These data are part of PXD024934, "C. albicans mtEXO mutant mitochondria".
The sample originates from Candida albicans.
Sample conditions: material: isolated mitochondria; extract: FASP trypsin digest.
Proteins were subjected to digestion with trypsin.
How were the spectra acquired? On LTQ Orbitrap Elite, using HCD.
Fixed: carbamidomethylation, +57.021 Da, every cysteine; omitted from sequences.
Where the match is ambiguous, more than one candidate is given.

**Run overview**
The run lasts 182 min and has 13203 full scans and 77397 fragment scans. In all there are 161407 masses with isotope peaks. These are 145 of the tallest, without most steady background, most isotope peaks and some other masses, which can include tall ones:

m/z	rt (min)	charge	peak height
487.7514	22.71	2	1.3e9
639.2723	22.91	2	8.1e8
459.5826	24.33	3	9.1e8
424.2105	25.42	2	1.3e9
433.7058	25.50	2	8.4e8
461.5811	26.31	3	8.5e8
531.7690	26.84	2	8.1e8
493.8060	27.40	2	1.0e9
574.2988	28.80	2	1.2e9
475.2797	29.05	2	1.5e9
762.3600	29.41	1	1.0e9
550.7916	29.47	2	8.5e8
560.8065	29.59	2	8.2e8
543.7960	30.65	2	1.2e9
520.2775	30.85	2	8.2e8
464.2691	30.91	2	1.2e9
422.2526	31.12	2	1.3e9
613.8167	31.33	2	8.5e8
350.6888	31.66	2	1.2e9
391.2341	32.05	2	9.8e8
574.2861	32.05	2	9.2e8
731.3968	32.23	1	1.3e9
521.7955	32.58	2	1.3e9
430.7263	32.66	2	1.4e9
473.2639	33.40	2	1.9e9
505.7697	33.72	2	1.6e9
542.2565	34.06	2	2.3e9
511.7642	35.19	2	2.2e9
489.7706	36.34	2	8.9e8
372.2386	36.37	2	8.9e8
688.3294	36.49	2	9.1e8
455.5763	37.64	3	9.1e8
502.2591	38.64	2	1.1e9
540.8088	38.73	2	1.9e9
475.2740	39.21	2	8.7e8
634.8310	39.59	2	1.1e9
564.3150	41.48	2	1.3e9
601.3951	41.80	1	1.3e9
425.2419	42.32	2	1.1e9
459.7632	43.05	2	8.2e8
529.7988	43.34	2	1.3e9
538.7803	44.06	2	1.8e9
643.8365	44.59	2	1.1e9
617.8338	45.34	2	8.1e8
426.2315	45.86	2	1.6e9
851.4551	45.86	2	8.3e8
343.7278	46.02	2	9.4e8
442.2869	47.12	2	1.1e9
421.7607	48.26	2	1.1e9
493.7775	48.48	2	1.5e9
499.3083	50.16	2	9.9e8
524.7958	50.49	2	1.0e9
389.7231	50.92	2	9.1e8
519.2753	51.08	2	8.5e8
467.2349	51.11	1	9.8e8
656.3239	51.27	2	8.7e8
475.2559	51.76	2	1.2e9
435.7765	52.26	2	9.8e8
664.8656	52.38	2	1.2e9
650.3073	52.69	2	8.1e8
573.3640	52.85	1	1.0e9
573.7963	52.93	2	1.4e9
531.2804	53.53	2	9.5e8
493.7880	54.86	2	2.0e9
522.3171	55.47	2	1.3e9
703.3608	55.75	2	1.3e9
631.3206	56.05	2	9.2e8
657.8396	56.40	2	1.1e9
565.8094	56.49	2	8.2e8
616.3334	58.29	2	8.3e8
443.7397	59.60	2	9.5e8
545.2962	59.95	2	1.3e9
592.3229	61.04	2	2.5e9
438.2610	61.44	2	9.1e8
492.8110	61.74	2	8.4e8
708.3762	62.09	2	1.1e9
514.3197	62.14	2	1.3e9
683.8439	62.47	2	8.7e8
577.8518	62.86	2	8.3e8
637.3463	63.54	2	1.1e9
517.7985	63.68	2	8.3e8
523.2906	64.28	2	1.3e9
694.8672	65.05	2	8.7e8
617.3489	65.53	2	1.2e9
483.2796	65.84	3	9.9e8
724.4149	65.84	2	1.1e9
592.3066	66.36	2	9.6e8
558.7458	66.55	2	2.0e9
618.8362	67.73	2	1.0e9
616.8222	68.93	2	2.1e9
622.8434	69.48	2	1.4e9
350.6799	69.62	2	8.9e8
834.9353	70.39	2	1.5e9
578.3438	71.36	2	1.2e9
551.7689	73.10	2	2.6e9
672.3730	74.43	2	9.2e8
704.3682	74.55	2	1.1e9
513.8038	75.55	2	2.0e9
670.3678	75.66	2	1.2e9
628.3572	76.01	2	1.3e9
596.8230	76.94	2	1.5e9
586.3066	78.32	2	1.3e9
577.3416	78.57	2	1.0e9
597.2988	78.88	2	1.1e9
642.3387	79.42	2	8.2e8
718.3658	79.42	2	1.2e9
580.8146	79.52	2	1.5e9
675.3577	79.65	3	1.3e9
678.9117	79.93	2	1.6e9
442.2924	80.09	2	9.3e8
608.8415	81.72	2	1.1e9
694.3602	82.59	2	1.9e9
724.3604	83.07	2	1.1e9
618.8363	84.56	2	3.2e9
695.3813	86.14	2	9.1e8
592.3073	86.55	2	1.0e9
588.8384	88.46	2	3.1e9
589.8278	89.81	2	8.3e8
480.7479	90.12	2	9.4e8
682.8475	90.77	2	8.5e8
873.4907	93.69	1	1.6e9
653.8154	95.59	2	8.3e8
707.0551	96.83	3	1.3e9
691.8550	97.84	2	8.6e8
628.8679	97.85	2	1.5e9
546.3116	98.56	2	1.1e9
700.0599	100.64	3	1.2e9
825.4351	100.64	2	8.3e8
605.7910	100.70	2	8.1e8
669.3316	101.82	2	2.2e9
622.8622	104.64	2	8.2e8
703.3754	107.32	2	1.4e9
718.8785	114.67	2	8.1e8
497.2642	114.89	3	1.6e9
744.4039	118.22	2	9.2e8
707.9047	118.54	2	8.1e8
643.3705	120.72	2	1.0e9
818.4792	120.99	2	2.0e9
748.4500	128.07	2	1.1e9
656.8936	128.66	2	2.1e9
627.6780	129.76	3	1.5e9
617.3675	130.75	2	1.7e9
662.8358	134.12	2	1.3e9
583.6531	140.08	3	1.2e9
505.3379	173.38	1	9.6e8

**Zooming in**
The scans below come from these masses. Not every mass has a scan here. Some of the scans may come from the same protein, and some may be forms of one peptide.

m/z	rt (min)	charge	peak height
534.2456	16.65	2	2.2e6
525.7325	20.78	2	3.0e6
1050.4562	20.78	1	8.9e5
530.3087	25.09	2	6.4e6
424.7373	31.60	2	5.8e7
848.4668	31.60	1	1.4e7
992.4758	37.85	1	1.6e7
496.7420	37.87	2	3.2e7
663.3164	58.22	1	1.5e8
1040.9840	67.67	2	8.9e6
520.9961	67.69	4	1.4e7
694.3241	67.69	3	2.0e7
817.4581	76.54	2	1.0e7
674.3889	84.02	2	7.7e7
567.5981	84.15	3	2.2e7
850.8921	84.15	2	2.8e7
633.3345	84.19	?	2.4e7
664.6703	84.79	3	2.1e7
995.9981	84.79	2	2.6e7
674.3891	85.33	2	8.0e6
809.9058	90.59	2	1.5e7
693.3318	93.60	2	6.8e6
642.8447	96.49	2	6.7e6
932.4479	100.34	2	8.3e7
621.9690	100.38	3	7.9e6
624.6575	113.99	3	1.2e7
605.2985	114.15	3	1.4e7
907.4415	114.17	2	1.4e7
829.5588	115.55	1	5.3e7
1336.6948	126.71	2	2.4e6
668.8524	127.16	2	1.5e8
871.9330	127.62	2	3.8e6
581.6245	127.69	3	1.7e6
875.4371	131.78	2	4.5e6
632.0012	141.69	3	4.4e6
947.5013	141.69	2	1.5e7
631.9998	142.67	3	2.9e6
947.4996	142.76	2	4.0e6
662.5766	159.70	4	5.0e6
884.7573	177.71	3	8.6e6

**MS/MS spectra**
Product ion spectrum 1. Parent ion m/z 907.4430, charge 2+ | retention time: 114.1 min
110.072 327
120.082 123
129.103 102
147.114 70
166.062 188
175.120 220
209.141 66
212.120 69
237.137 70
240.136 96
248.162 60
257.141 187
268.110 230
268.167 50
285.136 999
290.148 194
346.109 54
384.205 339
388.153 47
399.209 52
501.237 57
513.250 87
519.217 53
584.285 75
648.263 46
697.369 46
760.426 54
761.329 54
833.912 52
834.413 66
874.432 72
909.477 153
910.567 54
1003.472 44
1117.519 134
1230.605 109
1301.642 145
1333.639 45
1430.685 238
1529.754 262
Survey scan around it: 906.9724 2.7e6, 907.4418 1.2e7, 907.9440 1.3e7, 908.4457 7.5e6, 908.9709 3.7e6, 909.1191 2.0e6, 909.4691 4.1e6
Candidate: FHVEALNELLENDDR
Est. probability: 99%
From: Translation termination factor eRF1 (ERF1, Q59ZH8)
Peak assignments: y1 175.120; y2 290.148; y4 519.217; y5 648.263; y7 874.432; y8 1003.472; y9 1117.519; y10 1230.605; y11 1301.642; y12 1430.685; y13 1529.754; y14^2 833.912; b2 285.136; b3 384.205; b4 513.250; b5 584.285; b6 697.369; y3-17 388.153; a2 257.141; internal HV-28 209.141; internal HV 237.137; imm. H 110.072; imm. F 120.082; y14^2 iso1 834.413

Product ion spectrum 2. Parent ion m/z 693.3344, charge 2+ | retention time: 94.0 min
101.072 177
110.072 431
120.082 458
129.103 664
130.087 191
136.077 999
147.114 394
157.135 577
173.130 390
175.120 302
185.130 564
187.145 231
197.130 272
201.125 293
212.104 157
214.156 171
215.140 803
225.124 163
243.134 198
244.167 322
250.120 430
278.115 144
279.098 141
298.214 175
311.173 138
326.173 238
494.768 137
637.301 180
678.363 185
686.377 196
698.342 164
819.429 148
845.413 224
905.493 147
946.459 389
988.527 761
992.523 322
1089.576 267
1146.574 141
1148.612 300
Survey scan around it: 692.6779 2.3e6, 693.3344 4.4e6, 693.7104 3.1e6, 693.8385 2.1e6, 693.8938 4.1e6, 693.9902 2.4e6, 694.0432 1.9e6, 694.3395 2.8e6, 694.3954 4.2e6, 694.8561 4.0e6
Candidate: NYGAELEFVTDK
Est. probability: 60%
From: Translation termination factor eRF1 (ERF1, Q59ZH8), if the peptide is right
Peak assignments: y1 147.114; b2 278.115; y1-18 129.103; y1-17 130.087; a2 250.120; imm. F 120.082; imm. Y 136.077

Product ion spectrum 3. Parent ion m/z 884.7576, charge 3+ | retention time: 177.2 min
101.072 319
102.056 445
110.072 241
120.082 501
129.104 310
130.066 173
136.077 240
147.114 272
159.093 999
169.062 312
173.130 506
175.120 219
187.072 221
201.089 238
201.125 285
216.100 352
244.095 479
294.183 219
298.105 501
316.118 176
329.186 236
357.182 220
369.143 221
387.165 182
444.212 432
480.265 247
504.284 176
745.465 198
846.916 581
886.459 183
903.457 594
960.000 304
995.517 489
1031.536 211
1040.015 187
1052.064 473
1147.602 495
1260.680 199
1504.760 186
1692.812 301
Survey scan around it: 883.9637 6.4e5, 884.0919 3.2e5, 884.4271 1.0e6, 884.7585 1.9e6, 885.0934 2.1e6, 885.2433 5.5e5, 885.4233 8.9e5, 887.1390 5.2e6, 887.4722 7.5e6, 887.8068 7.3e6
Candidate: no peptide assigned

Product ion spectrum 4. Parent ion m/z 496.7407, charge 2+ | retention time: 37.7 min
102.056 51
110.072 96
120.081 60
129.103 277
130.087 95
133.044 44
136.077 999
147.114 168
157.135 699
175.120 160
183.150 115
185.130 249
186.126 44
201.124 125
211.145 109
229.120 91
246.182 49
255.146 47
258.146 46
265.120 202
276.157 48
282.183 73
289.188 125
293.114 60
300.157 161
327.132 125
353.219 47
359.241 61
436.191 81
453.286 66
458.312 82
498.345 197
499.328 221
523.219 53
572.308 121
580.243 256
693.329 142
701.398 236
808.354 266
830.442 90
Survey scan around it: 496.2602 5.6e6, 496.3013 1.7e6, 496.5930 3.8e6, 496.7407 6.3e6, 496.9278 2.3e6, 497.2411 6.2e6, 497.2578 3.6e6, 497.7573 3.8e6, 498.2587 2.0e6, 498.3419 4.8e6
Candidate: ALDLGSCEK
Est. probability: 99%
From: Translation termination factor eRF1 (ERF1, Q59ZH8)
Peak assignments: y1 147.114; y2 276.157; y3 436.191; y4 523.219; y5 580.243; y6 693.329; y7 808.354; b2 185.130; b3 300.157; y1-18 129.103; y1-17 130.087; y2-18 258.146; a2 157.135; imm. E 102.056; imm. C(cam) 133.044
Looks chimeric with: YENEVALR, 2+, precursor 497.26. Ions: y1 175.120; b2 293.114; y3 359.241; y4 458.312; y6 701.398; y7 830.442

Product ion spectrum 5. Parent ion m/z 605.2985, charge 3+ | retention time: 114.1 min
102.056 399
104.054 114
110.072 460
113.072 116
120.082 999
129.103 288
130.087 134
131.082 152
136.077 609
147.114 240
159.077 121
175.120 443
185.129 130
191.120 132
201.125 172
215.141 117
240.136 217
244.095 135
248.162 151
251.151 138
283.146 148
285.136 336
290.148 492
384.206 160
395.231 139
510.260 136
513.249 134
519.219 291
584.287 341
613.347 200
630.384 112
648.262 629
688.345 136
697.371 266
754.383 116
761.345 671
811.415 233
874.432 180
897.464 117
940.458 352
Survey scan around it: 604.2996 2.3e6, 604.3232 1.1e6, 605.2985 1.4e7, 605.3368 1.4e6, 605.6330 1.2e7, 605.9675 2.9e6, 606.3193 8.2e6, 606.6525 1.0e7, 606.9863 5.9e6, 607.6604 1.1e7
Same neutral mass as scan 1, in a different charge state and at about the same time. Recurring here: that scan's b4, b5, b6, y1, y2, y4, y5 and y7.
Candidate: FHVEALNELLENDDR
Est. probability: 99%
From: Translation termination factor eRF1 (ERF1, Q59ZH8)
Peak assignments: y1 175.120; y2 290.148; y4 519.219; y5 648.262; y6 761.345; y7 874.432; b2 285.136; b3 384.206; b4 513.249; b5 584.287; b6 697.371; b7 811.415; b8 940.458; internal AL 185.129; internal NE 244.095; imm. E 102.056; imm. H 110.072; imm. F 120.082

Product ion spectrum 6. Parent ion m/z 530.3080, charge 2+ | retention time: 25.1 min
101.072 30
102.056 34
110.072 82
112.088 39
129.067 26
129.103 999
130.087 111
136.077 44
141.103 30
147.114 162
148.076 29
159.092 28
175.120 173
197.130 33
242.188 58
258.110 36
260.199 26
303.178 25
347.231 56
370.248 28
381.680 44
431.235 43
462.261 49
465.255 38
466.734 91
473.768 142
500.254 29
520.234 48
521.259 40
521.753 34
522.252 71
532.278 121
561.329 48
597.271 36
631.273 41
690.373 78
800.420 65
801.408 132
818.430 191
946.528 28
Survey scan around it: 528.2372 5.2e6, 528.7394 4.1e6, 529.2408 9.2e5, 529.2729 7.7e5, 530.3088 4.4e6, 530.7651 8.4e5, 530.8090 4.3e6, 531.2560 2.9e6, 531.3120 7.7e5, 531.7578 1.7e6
Candidate: IKQEVDSIK
Est. probability: 99%
From: Fibronectin type-III domain-containing protein (CAALFM_C110440WA, A0A1D8PEU5)
Peak assignments: y1 147.114; y2 260.199; y3 347.231; y4 462.261; y5 561.329; y6 690.373; y7 818.430; y8 946.528; y8^2 473.768; b2 242.188; b3 370.248; b7 800.420; y1-18 129.103; y1-17 130.087; y7-17 801.408; y8-17^2 465.255; imm. Q 101.072; imm. E 102.056

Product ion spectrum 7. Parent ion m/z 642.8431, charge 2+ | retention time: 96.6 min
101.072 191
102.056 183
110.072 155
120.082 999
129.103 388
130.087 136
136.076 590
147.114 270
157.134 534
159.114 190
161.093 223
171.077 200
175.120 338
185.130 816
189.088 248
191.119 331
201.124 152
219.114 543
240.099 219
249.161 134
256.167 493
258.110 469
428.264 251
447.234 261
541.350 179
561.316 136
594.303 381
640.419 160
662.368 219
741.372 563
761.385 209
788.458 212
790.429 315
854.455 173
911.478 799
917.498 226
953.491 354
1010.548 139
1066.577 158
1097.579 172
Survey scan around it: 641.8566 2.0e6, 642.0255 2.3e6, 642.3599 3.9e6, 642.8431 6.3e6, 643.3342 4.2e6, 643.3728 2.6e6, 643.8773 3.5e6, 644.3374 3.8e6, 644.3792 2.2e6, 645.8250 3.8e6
Candidate: FALYQTCIIR
Est. probability: 99%
From: Uncharacterized protein (CAALFM_C105180CA, A0A1D8PDI3)
Peak assignments: y1 175.120; y4 561.316; y5 662.368; y6 790.429; y7 953.491; y8 1066.577; b2 219.114; a2 191.119; imm. Q 101.072; imm. F 120.082; imm. Y 136.076

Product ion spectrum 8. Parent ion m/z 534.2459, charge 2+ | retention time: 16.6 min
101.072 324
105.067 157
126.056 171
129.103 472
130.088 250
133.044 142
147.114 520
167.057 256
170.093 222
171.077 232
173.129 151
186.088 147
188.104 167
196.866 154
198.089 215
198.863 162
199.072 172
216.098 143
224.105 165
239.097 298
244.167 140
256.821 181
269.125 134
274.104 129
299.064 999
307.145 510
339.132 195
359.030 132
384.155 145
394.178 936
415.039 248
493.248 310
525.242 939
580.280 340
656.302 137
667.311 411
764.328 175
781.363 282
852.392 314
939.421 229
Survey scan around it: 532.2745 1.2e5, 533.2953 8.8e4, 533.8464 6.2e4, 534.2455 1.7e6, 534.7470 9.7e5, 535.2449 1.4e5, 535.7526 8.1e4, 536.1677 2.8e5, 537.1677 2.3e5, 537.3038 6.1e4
Candidate: QSANSSVSCK
Est. probability: 99%
From: Uncharacterized protein (CAALFM_C105180CA, A0A1D8PDI3)
Peak assignments: y1 147.114; y2 307.145; y3 394.178; y4 493.248; y5 580.280; y6 667.311; y7 781.363; y8 852.392; y9 939.421; b2 216.098; y1-18 129.103; y1-17 130.088; y7-17 764.328; b2-18 198.089; b2-17 199.072; b3-18 269.125; b4-17 384.155; b7-18 656.302; a1 101.072; a2 188.104; precursor-18^2 525.242; internal AN 186.088; imm. C(cam) 133.044

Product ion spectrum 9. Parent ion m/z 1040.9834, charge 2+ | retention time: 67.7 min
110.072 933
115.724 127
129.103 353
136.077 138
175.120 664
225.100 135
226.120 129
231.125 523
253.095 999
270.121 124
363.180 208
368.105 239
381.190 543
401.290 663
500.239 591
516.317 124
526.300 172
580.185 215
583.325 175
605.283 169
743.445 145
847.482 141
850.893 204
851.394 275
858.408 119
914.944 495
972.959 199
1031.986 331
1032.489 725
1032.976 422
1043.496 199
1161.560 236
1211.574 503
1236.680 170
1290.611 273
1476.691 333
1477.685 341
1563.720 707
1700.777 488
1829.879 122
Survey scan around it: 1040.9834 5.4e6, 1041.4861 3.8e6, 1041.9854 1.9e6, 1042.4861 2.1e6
Candidate: HDKHSWEECENLDLIR
Est. probability: 99%
From: Uncharacterized protein (CAALFM_C105180CA, A0A1D8PDI3)
Peak assignments: y1 175.120; y3 401.290; y4 516.317; y6 743.445; y9 1161.560; y10 1290.611; y11 1476.691; y12 1563.720; y13 1700.777; y13^2 850.893; y14^2 914.944; b2 253.095; b3 381.190; b5 605.283; b3-18 363.180; b4-18 500.239; a2 225.100; precursor-18^2 1031.986; imm. H 110.072; y13^2 iso1 851.394; precursor-18^2 iso1 1032.489; y11 iso1 1477.685

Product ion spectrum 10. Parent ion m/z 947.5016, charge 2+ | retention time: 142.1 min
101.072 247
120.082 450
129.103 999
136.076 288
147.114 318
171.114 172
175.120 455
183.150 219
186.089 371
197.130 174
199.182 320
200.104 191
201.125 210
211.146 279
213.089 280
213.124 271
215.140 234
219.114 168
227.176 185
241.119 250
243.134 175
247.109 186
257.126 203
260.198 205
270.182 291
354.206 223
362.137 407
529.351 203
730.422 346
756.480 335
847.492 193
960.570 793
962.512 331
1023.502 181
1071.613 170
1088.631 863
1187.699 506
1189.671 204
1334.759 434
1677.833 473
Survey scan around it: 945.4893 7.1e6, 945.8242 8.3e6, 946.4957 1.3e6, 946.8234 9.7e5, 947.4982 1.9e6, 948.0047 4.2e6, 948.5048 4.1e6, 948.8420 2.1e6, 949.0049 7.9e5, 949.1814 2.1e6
Candidate: SSEGAQFVQGFGGIGAILR
Est. probability: 90%
From: Translation termination factor eRF1 (ERF1, Q59ZH8)
Peak assignments: y1 175.120; y5 529.351; y8 756.480; y10 960.570; y11 1088.631; y12 1187.699; y13 1334.759; internal GAQ 257.126; imm. Q 101.072; imm. F 120.082

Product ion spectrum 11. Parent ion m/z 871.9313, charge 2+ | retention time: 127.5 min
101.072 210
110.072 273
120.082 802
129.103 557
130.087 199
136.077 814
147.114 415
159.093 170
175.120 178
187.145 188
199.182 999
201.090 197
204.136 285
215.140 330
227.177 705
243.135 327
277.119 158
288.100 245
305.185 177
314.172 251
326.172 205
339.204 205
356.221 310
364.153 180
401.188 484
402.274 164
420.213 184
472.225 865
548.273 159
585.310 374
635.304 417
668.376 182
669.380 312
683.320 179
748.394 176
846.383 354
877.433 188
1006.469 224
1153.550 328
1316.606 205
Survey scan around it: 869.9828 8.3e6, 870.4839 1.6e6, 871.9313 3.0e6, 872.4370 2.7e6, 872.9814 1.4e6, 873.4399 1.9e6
Candidate: LLEAYFEEISQDTGK
Est. probability: 99%
From: Translation termination factor eRF1 (ERF1, Q59ZH8)
Peak assignments: y1 147.114; y2 204.136; y3 305.185; y4 420.213; y5 548.273; y6 635.304; y7 748.394; y8 877.433; y9 1006.469; y10 1153.550; y11 1316.606; b2 227.177; b3 356.221; y1-18 129.103; y1-17 130.087; a2 199.182; internal EA 201.090; internal LE-28 215.140; internal LE 243.135; internal FE 277.119; internal LEA 314.172; internal EAY 364.153; imm. Q 101.072; imm. F 120.082; imm. Y 136.077

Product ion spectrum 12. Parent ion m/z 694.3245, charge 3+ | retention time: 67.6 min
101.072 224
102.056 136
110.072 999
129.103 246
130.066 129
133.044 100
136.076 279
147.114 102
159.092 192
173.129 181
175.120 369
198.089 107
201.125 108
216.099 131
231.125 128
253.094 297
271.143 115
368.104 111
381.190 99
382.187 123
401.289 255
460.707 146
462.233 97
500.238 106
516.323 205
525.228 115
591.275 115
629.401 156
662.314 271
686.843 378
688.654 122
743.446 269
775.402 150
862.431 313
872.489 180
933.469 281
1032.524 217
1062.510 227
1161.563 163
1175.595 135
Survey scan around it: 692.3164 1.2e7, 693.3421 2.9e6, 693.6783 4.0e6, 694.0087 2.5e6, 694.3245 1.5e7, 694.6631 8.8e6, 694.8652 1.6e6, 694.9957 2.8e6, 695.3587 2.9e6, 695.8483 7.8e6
Same neutral mass as scan 9, in a different charge state and at about the same time. Recurring here: that scan's b2, b3, y1, y3, y6 and y9.
Candidate: HDKHSWEECENLDLIR
Est. probability: 99%
From: Uncharacterized protein (CAALFM_C105180CA, A0A1D8PDI3)
Peak assignments: y1 175.120; y3 401.289; y5 629.401; y6 743.446; y7 872.489; y8 1032.524; y9 1161.563; b2 253.094; b3 381.190; b7^2 460.707; b8^2 525.228; b4-18 500.238; precursor-17^3 688.654; imm. E 102.056; imm. H 110.072; imm. C(cam) 133.044; imm. W 159.092

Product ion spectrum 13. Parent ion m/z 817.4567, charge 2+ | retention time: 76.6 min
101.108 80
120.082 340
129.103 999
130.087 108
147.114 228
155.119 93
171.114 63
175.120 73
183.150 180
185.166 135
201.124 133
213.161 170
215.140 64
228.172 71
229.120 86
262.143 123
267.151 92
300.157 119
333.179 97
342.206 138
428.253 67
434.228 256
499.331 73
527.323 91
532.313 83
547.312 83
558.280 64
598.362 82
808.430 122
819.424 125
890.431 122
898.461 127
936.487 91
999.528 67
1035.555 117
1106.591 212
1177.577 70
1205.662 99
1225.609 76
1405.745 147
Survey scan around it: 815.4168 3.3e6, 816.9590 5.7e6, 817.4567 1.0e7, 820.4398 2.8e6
Candidate: KVAEVAVQNFITADK at M+1
Est. probability: 99%
From: Translation termination factor eRF1 (ERF1, Q59ZH8)
Peak assignments: y1 147.114; y2 262.143; y3 333.179; y4 434.228; y5 547.312; y7 808.430; y8 936.487; y9 1035.555; y10 1106.591; y11 1205.662; y13 1405.745; b2 228.172; b4 428.253; b5 527.323; b6 598.362; y1-18 129.103; y1-17 130.087; a1 101.108; a5 499.331; internal VA 171.114; internal EV-28 201.124; internal IT 215.140; internal EV 229.120; internal VAE 300.157; imm. F 120.082

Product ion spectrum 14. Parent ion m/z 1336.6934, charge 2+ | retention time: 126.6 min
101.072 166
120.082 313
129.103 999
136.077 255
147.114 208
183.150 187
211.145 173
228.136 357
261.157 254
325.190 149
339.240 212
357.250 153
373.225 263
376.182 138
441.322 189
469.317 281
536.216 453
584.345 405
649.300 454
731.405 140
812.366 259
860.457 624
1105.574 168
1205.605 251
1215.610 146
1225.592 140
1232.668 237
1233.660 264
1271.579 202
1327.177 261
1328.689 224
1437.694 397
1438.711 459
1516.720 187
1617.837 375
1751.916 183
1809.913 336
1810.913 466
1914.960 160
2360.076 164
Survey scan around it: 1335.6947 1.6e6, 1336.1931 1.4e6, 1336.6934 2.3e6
Candidate: KLNIDFEPFKPIN[+0.9840]TSLYLCDNK at M+2
Est. probability: 85%
Other contenders: KLNIDFEPFKPINTSLYLCDNK at M+3 [5%]
The 1 Da shift has two readings: isotope or deamidation.
From: Translation termination factor eRF1 (ERF1, Q59ZH8)
Peak assignments under the best match: y1 147.114; y2 261.157; y3 376.182; y4 536.216; y5 649.300; y6 812.366; y12 1438.711; y15 1810.913; b4 469.317; b5 584.345; b6 731.405; b7 860.457; b10 1232.668; b20^2 1205.605; y1-18 129.103; a4 441.322; precursor-17^2 1327.177; internal PI-28 183.150; internal PI 211.145; internal LN 228.136; internal KPI 339.240; internal PFK 373.225; imm. F 120.082; imm. Y 136.077

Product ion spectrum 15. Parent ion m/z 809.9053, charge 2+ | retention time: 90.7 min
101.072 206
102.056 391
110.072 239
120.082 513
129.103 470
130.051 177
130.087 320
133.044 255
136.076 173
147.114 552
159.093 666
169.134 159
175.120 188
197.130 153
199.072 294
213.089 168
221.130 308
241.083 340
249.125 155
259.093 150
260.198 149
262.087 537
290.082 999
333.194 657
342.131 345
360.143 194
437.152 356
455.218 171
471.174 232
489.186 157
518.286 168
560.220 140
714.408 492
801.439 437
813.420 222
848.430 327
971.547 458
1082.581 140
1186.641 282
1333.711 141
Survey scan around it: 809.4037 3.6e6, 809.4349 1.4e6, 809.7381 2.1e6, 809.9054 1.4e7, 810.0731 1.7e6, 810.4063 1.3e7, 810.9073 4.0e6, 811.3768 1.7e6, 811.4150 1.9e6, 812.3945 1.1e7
Candidate: [+42.0106]-SETEAEKNIEIWK
Est. probability: 99%
From: Translation termination factor eRF1 (ERF1, Q59ZH8)
Peak assignments: y1 147.114; y2 333.194; b1 130.051; b2 259.093; b3 360.143; b4 489.186; b5 560.220; y1-18 129.103; y1-17 130.087; b2-18 241.083; b3-18 342.131; b4-18 471.174; a1 102.056; imm. W 159.093

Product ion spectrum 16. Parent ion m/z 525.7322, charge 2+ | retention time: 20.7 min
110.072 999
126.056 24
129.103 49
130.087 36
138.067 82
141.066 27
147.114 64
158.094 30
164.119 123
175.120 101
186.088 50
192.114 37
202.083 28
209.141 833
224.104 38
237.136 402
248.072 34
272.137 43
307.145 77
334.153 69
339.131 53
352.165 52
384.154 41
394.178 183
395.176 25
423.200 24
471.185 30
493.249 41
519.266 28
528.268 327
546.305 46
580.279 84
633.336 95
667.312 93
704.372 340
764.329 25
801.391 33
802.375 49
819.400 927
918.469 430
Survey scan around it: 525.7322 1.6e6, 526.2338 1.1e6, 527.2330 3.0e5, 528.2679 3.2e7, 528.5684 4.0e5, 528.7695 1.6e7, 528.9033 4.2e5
Compared with scan 8, the neutral mass is about 17.03 Da lighter. Shared peaks include scan 8's y1, y2, y3, y4, y5 and y6.
Candidate: [-17.0265]-QSANSSVSCK
Est. probability: 90%
From: Uncharacterized protein (CAALFM_C105180CA, A0A1D8PDI3)
Peak assignments: y1 147.114; y2 307.145; y3 394.178; y4 493.249; y5 580.279; y6 667.312; b4 384.154; b5 471.185; y1-18 129.103; y1-17 130.087; y7-17 764.329

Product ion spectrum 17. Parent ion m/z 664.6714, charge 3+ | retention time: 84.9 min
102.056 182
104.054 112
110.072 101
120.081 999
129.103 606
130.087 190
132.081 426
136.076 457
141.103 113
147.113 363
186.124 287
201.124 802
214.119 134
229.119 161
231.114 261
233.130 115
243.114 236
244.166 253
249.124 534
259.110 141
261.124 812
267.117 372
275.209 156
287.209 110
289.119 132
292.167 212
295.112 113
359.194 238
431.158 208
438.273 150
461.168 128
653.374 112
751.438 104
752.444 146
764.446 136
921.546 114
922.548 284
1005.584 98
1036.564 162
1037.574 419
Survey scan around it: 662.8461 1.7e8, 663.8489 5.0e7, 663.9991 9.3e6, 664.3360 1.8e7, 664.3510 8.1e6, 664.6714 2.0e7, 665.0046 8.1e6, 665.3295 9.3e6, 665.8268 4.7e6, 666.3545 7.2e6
Candidate: DIEGEEVVAHVNPELPDK at M+2
Est. probability: 45%
From: Translation termination factor eRF1 (ERF1, Q59ZH8), if the peptide is right
Peak assignments: y1 147.113; y3 359.194; b2 229.119; y1-18 129.103; y1-17 130.087; a2 201.124; imm. E 102.056; imm. H 110.072

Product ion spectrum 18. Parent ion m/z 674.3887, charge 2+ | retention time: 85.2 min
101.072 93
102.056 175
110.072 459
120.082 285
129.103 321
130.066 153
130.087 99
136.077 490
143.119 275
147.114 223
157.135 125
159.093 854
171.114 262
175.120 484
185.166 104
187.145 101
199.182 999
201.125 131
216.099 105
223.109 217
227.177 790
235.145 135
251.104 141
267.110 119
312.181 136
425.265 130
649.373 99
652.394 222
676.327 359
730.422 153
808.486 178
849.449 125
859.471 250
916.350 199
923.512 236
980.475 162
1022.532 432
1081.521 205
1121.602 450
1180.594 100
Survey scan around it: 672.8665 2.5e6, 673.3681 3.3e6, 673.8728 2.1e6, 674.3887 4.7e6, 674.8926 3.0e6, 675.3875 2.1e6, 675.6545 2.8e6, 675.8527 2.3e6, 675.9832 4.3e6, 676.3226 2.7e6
Candidate: IIVYENLNTIR
Est. probability: 99%
From: Translation termination factor eRF1 (ERF1, Q59ZH8)
Peak assignments: y1 175.120; y6 730.422; y7 859.471; y8 1022.532; y9 1121.602; b2 227.177; a2 199.182; imm. E 102.056; imm. Y 136.077

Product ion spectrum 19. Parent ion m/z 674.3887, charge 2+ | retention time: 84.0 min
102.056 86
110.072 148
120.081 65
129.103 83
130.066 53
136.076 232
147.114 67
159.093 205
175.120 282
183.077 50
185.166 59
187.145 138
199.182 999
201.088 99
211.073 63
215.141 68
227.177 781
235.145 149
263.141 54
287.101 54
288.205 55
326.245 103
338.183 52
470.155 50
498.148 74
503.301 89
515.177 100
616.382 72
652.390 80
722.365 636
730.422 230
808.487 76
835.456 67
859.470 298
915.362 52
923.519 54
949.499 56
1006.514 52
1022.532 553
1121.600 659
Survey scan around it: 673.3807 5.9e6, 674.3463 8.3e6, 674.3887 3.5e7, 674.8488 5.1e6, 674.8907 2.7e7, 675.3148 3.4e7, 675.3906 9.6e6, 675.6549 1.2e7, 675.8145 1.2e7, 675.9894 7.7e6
Same precursor as scan 18. Shared peaks include that scan's b2, y1, y6, y7, y8 and y9.
Candidate: IIVYENLNTIR
Est. probability: 99%
From: Translation termination factor eRF1 (ERF1, Q59ZH8)
Peak assignments: y1 175.120; y2 288.205; y4 503.301; y5 616.382; y6 730.422; y7 859.470; y8 1022.532; y9 1121.600; b2 227.177; b3 326.245; a2 199.182; internal TI-28 187.145; internal TI 215.141; internal VY-28 235.145; internal VY 263.141; imm. E 102.056; imm. Y 136.076

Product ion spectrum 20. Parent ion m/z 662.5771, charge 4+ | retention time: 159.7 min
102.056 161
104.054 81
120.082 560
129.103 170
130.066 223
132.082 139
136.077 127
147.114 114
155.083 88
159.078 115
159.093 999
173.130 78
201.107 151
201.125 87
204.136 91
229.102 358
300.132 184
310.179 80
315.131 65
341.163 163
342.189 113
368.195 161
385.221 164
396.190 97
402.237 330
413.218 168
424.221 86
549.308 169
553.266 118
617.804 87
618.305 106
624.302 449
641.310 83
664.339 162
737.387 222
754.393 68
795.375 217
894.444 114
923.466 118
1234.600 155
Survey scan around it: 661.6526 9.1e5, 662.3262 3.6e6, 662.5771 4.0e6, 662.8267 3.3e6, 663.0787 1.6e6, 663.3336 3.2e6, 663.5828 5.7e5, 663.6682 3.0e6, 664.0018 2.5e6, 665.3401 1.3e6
Candidate: TGTEMEIVKEESFLEWLAENYK at M+1
Est. probability: 90%
From: Translation termination factor eRF1 (ERF1, Q59ZH8)
Peak assignments: y1 147.114; y2 310.179; y3 424.221; y4 553.266; y5 624.302; y6 737.387; y7 923.466; b2 159.078; y1-18 129.103; internal AEN 315.131; imm. E 102.056; imm. M 104.054; imm. F 120.082; imm. Y 136.077; imm. W 159.093

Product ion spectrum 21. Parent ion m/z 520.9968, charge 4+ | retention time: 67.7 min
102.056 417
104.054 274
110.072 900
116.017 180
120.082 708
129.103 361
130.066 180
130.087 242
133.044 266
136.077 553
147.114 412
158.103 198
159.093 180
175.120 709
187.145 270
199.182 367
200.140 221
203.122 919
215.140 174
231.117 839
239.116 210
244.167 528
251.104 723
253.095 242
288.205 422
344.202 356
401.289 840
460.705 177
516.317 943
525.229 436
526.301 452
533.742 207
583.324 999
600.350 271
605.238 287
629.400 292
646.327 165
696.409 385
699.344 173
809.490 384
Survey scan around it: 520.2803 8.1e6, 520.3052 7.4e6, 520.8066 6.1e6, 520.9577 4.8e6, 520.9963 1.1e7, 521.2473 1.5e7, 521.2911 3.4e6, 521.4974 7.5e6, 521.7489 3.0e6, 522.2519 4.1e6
The same neutral mass as scan 9, at another charge and at about the same time. The peaks in common include that scan's b2, y1, y3 and y4.
Candidate: HDKHSWEECENLDLIR
Est. probability: 99%
From: Uncharacterized protein (CAALFM_C105180CA, A0A1D8PDI3)
Peak assignments: y1 175.120; y2 288.205; y3 401.289; y4 516.317; y5 629.400; b2 253.095; b7^2 460.705; b8^2 525.229; b9^2 605.238; imm. E 102.056; imm. H 110.072; imm. C(cam) 133.044; imm. W 159.093

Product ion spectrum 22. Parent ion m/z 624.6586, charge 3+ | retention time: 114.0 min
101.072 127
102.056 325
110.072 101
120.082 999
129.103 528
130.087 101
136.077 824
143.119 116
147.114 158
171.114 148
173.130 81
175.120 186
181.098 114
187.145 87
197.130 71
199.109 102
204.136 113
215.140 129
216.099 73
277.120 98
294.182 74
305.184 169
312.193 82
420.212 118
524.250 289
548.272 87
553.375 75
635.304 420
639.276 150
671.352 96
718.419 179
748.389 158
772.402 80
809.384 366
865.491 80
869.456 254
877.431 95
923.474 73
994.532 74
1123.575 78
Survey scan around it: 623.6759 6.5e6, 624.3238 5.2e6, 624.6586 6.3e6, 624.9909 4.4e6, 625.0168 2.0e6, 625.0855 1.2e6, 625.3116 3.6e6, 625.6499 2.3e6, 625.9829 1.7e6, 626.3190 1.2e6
Candidate: KLLEAYFEEISQDTGK at M+1
Est. probability: 99%
From: Translation termination factor eRF1 (ERF1, Q59ZH8)
Peak assignments: y1 147.114; y2 204.136; y3 305.184; y4 420.212; y5 548.272; y6 635.304; y7 748.389; y8 877.431; b6 718.419; b7 865.491; b8 994.532; b9 1123.575; y1-18 129.103; y1-17 130.087; internal SQ 216.099; internal FE 277.120; imm. Q 101.072; imm. E 102.056; imm. F 120.082; imm. Y 136.077

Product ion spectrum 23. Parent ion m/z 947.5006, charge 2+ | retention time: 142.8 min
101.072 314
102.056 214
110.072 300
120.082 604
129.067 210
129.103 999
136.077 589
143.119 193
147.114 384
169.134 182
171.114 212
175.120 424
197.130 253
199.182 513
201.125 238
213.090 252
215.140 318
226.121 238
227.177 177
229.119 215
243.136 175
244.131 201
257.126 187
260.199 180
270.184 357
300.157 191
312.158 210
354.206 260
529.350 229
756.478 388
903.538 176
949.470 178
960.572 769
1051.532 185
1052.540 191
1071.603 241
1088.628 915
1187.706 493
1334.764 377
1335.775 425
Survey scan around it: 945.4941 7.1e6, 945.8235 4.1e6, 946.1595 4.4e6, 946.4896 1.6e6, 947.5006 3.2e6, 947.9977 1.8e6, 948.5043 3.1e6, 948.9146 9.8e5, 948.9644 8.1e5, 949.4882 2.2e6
The same precursor as scan 10. The peaks in common include that scan's y1, y5, y8, y10, y11, y12 and y13.
Candidate: SSEGAQFVQGFGGIGAILR
Est. probability: 90%
From: Translation termination factor eRF1 (ERF1, Q59ZH8)
Peak assignments: y1 175.120; y5 529.350; y8 756.478; y9 903.538; y10 960.572; y11 1088.628; y12 1187.706; y13 1334.764; y11-17 1071.603; internal GAQ 257.126; imm. Q 101.072; imm. E 102.056; imm. F 120.082; y13 iso1 1335.775

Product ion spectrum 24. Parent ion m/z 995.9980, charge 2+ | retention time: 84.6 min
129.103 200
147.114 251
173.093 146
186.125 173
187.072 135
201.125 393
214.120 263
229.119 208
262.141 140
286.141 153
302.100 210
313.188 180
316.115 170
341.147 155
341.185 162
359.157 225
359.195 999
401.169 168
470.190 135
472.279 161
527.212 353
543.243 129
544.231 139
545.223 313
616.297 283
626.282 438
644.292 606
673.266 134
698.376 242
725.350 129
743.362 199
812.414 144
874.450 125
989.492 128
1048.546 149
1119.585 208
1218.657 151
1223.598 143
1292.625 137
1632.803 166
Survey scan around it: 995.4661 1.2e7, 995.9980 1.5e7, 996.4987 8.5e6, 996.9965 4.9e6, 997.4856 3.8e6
Candidate: DIEGEEVVAHVNPELPDK at M+1
Est. probability: 99%
From: Translation termination factor eRF1 (ERF1, Q59ZH8)
Peak assignments: y1 147.114; y2 262.141; y3 359.195; y4 472.279; y6 698.376; y7 812.414; y9 1048.546; y10 1119.585; y11 1218.657; b2 229.119; b5 544.231; b6 673.266; b12 1292.625; y1-18 129.103; y3-18 341.185; a2 201.125; internal VN-28 186.125; internal EG 187.072; internal VN 214.120; internal EGE 316.115; internal NPE 341.147

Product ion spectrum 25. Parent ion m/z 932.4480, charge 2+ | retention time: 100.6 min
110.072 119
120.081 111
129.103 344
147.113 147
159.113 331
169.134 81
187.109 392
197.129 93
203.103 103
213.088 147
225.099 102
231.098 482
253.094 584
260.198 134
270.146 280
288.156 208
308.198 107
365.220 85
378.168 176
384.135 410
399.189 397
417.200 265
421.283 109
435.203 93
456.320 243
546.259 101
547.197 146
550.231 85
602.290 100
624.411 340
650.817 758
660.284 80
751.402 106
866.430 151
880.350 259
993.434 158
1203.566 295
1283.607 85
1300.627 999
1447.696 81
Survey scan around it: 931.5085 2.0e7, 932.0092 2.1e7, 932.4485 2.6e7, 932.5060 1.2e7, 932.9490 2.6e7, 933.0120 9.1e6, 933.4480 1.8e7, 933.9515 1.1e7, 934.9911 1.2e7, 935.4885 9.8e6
Candidate: SVTEFPPLLSQDDCQK
Est. probability: 99%
From: Uncharacterized protein (CAALFM_C105180CA, A0A1D8PDI3)
Peak assignments: y1 147.113; y3 435.203; y4 550.231; y7 880.350; y8 993.434; y10 1203.566; y10^2 602.290; y11 1300.627; y11^2 650.817; y12 1447.696; b2 187.109; b3 288.156; b4 417.200; y1-18 129.103; y11-17 1283.607; b3-18 270.146; b4-18 399.189; b5-18 546.259; a2 159.113; internal TE-28 203.103; internal TE-18 213.088; internal TE 231.098; internal PPL 308.198; internal TEF 378.168; internal PPLL 421.283; imm. F 120.081
Looks chimeric with: DHMYLQLSHIPAPVLK, 2+, precursor 931.51. Ions: b2 253.094; y2 260.198; b3 384.135; y4 456.320; b4 547.197; y6 624.411; b5 660.284

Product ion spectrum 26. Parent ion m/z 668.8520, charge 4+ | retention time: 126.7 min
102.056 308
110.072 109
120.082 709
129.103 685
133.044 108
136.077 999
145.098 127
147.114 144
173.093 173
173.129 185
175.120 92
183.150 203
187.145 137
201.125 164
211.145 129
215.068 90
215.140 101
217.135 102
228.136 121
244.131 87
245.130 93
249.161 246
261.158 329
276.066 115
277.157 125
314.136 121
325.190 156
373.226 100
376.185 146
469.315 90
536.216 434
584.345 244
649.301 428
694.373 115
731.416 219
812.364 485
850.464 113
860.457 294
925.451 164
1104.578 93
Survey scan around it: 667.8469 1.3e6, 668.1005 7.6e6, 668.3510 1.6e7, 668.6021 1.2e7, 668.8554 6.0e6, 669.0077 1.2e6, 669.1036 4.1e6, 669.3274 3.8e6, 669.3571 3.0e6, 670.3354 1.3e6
Candidate: KLNIDFEPFKPINTSLYLCDNK at M+3
Est. probability: 95%
From: Translation termination factor eRF1 (ERF1, Q59ZH8)
Peak assignments: y1 147.114; y2 261.158; y3 376.185; y4 536.216; y5 649.301; y6 812.364; y7 925.451; b4 469.315; b5 584.345; b6 731.416; b7 860.457; b9 1104.578; y1-18 129.103; y2-17 244.131; internal SL-28 173.129; internal PI-28 183.150; internal SL 201.125; internal PI 211.145; internal PF-28 217.135; internal LN 228.136; internal PF 245.130; internal LY-28 249.161; internal CD 276.066; internal LY 277.157; internal PIN 325.190; internal PFK 373.226; imm. E 102.056; imm. F 120.082; imm. C(cam) 133.044; imm. Y 136.077

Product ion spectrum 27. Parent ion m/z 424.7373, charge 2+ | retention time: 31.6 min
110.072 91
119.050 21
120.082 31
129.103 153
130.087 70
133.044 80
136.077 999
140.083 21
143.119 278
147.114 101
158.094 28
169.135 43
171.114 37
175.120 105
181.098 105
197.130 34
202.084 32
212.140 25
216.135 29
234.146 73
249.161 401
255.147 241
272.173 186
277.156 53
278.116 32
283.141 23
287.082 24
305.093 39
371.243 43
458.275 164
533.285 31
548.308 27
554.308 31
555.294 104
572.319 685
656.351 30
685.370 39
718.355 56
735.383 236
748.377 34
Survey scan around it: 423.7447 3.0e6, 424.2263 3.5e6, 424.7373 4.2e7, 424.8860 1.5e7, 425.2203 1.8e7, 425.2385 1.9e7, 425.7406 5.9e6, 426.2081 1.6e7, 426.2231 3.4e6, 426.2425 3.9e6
Candidate: LYNSVPR
Est. probability: 99%
From: Translation termination factor eRF1 (ERF1, Q59ZH8)
Peak assignments: y1 175.120; y2 272.173; y3 371.243; y4 458.275; y5 572.319; y6 735.383; b2 277.156; y1-17 158.094; y2-17 255.147; y5-18 554.308; y5-17 555.294; y6-17 718.355; b6-18 656.351; a2 249.161; internal VP-28 169.135; internal VP 197.130; internal NS 202.084; internal YN 278.116; imm. Y 136.077

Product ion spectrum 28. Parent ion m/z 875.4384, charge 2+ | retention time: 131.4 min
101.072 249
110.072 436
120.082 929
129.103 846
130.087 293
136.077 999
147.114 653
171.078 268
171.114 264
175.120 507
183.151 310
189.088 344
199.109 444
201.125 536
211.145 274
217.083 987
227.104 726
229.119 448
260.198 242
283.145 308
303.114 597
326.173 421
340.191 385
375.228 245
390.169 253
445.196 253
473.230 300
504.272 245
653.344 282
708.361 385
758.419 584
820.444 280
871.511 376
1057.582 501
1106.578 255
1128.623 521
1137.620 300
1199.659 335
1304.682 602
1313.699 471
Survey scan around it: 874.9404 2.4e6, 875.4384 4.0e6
Candidate: TDIDPTFNDLIELDK at M+1
Est. probability: 90%
From: Uncharacterized protein (CAALFM_C106440CA, A0A1D8PDU6)
Peak assignments: y1 147.114; y3 375.228; y4 504.272; y9 1106.578; y11 1304.682; b2 217.083; b4 445.196; y1-18 129.103; y1-17 130.087; a2 189.088; internal IDP 326.173; imm. F 120.082

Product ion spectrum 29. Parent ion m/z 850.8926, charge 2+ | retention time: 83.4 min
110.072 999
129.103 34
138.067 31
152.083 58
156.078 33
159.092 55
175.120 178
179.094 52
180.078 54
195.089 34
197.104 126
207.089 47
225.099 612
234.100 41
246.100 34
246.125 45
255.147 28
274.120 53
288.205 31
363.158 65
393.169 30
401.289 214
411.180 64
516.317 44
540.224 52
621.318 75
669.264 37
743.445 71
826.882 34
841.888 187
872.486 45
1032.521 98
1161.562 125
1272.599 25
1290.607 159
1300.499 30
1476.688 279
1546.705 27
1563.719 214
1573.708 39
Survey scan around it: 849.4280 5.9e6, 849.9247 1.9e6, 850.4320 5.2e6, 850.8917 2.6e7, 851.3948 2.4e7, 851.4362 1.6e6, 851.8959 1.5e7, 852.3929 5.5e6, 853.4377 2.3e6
Against scan 12, this peptide measures about 380.18 Da lighter. The peaks in common include scan 12's y1, y3, y6, y7, y8 and y9.
Candidate: HSWEECENLDLIR
Est. probability: 99%
From: Uncharacterized protein (CAALFM_C105180CA, A0A1D8PDI3)
Peak assignments: y1 175.120; y2 288.205; y3 401.289; y4 516.317; y6 743.445; y7 872.486; y8 1032.521; y9 1161.562; y10 1290.607; y11 1476.688; y12 1563.719; b2 225.099; b3 411.180; b4 540.224; b5 669.264; b10 1300.499; y10-18 1272.599; y12-17 1546.705; b2-18 207.089; b3-18 393.169; a2 197.104; precursor-18^2 841.888; internal SW-28 246.125; internal SW 274.120; imm. H 110.072; imm. W 159.092

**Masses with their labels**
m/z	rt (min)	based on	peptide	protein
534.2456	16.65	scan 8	QSANSSVSCK	Uncharacterized protein (A0A1D8PDI3)
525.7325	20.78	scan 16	[-17.0265]-QSANSSVSCK	Uncharacterized protein (A0A1D8PDI3)
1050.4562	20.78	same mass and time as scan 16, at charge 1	[-17.0265]-QSANSSVSCK	Uncharacterized protein (A0A1D8PDI3)
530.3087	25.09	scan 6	IKQEVDSIK	Fibronectin type-III domain-containing protein (A0A1D8PEU5)
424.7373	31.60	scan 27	LYNSVPR	ERF1
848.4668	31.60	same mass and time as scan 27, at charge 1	LYNSVPR	ERF1
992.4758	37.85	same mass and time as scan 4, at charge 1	ALDLGSCEK	ERF1
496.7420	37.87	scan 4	ALDLGSCEK	ERF1
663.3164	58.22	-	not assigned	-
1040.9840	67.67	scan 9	HDKHSWEECENLDLIR	Uncharacterized protein (A0A1D8PDI3)
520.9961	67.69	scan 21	HDKHSWEECENLDLIR	Uncharacterized protein (A0A1D8PDI3)
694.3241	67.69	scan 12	HDKHSWEECENLDLIR	Uncharacterized protein (A0A1D8PDI3)
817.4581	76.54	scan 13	KVAEVAVQNFITADK at M+1	ERF1
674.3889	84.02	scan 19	IIVYENLNTIR	ERF1
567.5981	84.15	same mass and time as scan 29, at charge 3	HSWEECENLDLIR	Uncharacterized protein (A0A1D8PDI3)
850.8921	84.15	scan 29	HSWEECENLDLIR	Uncharacterized protein (A0A1D8PDI3)
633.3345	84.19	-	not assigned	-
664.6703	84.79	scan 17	DIEGEEVVAHVNPELPDK at M+2 (only a guess)	ERF1, if the peptide is right
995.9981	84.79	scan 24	DIEGEEVVAHVNPELPDK at M+1	ERF1
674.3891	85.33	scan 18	IIVYENLNTIR	ERF1
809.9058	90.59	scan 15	[+42.0106]-SETEAEKNIEIWK	ERF1
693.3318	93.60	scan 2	NYGAELEFVTDK (uncertain)	ERF1, if the peptide is right
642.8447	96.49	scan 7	FALYQTCIIR	Uncharacterized protein (A0A1D8PDI3)
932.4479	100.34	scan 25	SVTEFPPLLSQDDCQK	Uncharacterized protein (A0A1D8PDI3)
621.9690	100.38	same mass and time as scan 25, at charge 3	SVTEFPPLLSQDDCQK	Uncharacterized protein (A0A1D8PDI3)
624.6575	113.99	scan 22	KLLEAYFEEISQDTGK at M+1	ERF1
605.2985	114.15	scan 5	FHVEALNELLENDDR	ERF1
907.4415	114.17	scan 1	FHVEALNELLENDDR	ERF1
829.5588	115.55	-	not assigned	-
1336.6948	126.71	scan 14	KLNIDFEPFKPIN[+0.9840]TSLYLCDNK at M+2	ERF1
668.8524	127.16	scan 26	KLNIDFEPFKPINTSLYLCDNK at M+3	ERF1
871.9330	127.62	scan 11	LLEAYFEEISQDTGK	ERF1
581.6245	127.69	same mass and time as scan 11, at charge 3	LLEAYFEEISQDTGK	ERF1
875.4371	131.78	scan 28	TDIDPTFNDLIELDK at M+1	Uncharacterized protein (A0A1D8PDU6)
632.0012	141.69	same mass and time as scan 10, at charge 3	SSEGAQFVQGFGGIGAILR	ERF1
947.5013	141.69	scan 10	SSEGAQFVQGFGGIGAILR	ERF1
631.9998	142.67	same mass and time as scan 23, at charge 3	SSEGAQFVQGFGGIGAILR	ERF1
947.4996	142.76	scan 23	SSEGAQFVQGFGGIGAILR	ERF1
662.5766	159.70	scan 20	TGTEMEIVKEESFLEWLAENYK at M+1	ERF1
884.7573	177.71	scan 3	not assigned	-

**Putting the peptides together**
- Scans 1, 4, 5, 10, 11, 13, 14, 15, 18, 19, 20, 22, 23, 24, 26 and 27: 12 peptides of Translation termination factor eRF1 (ERF1, Q59ZH8). These scans cover residues 2-14, 82-88, 107-143, 202-216, 283-298, 309-328, 333-350, 358-379 and 392-410 of its 436 residues. Scans 2 and 17 may belong here too.
- Scans 7, 8, 9, 12, 16, 21, 25 and 29: 5 peptides of Uncharacterized protein (CAALFM_C105180CA, A0A1D8PDI3). These scans cover residues 2-17 and 32-67 of its 77 residues.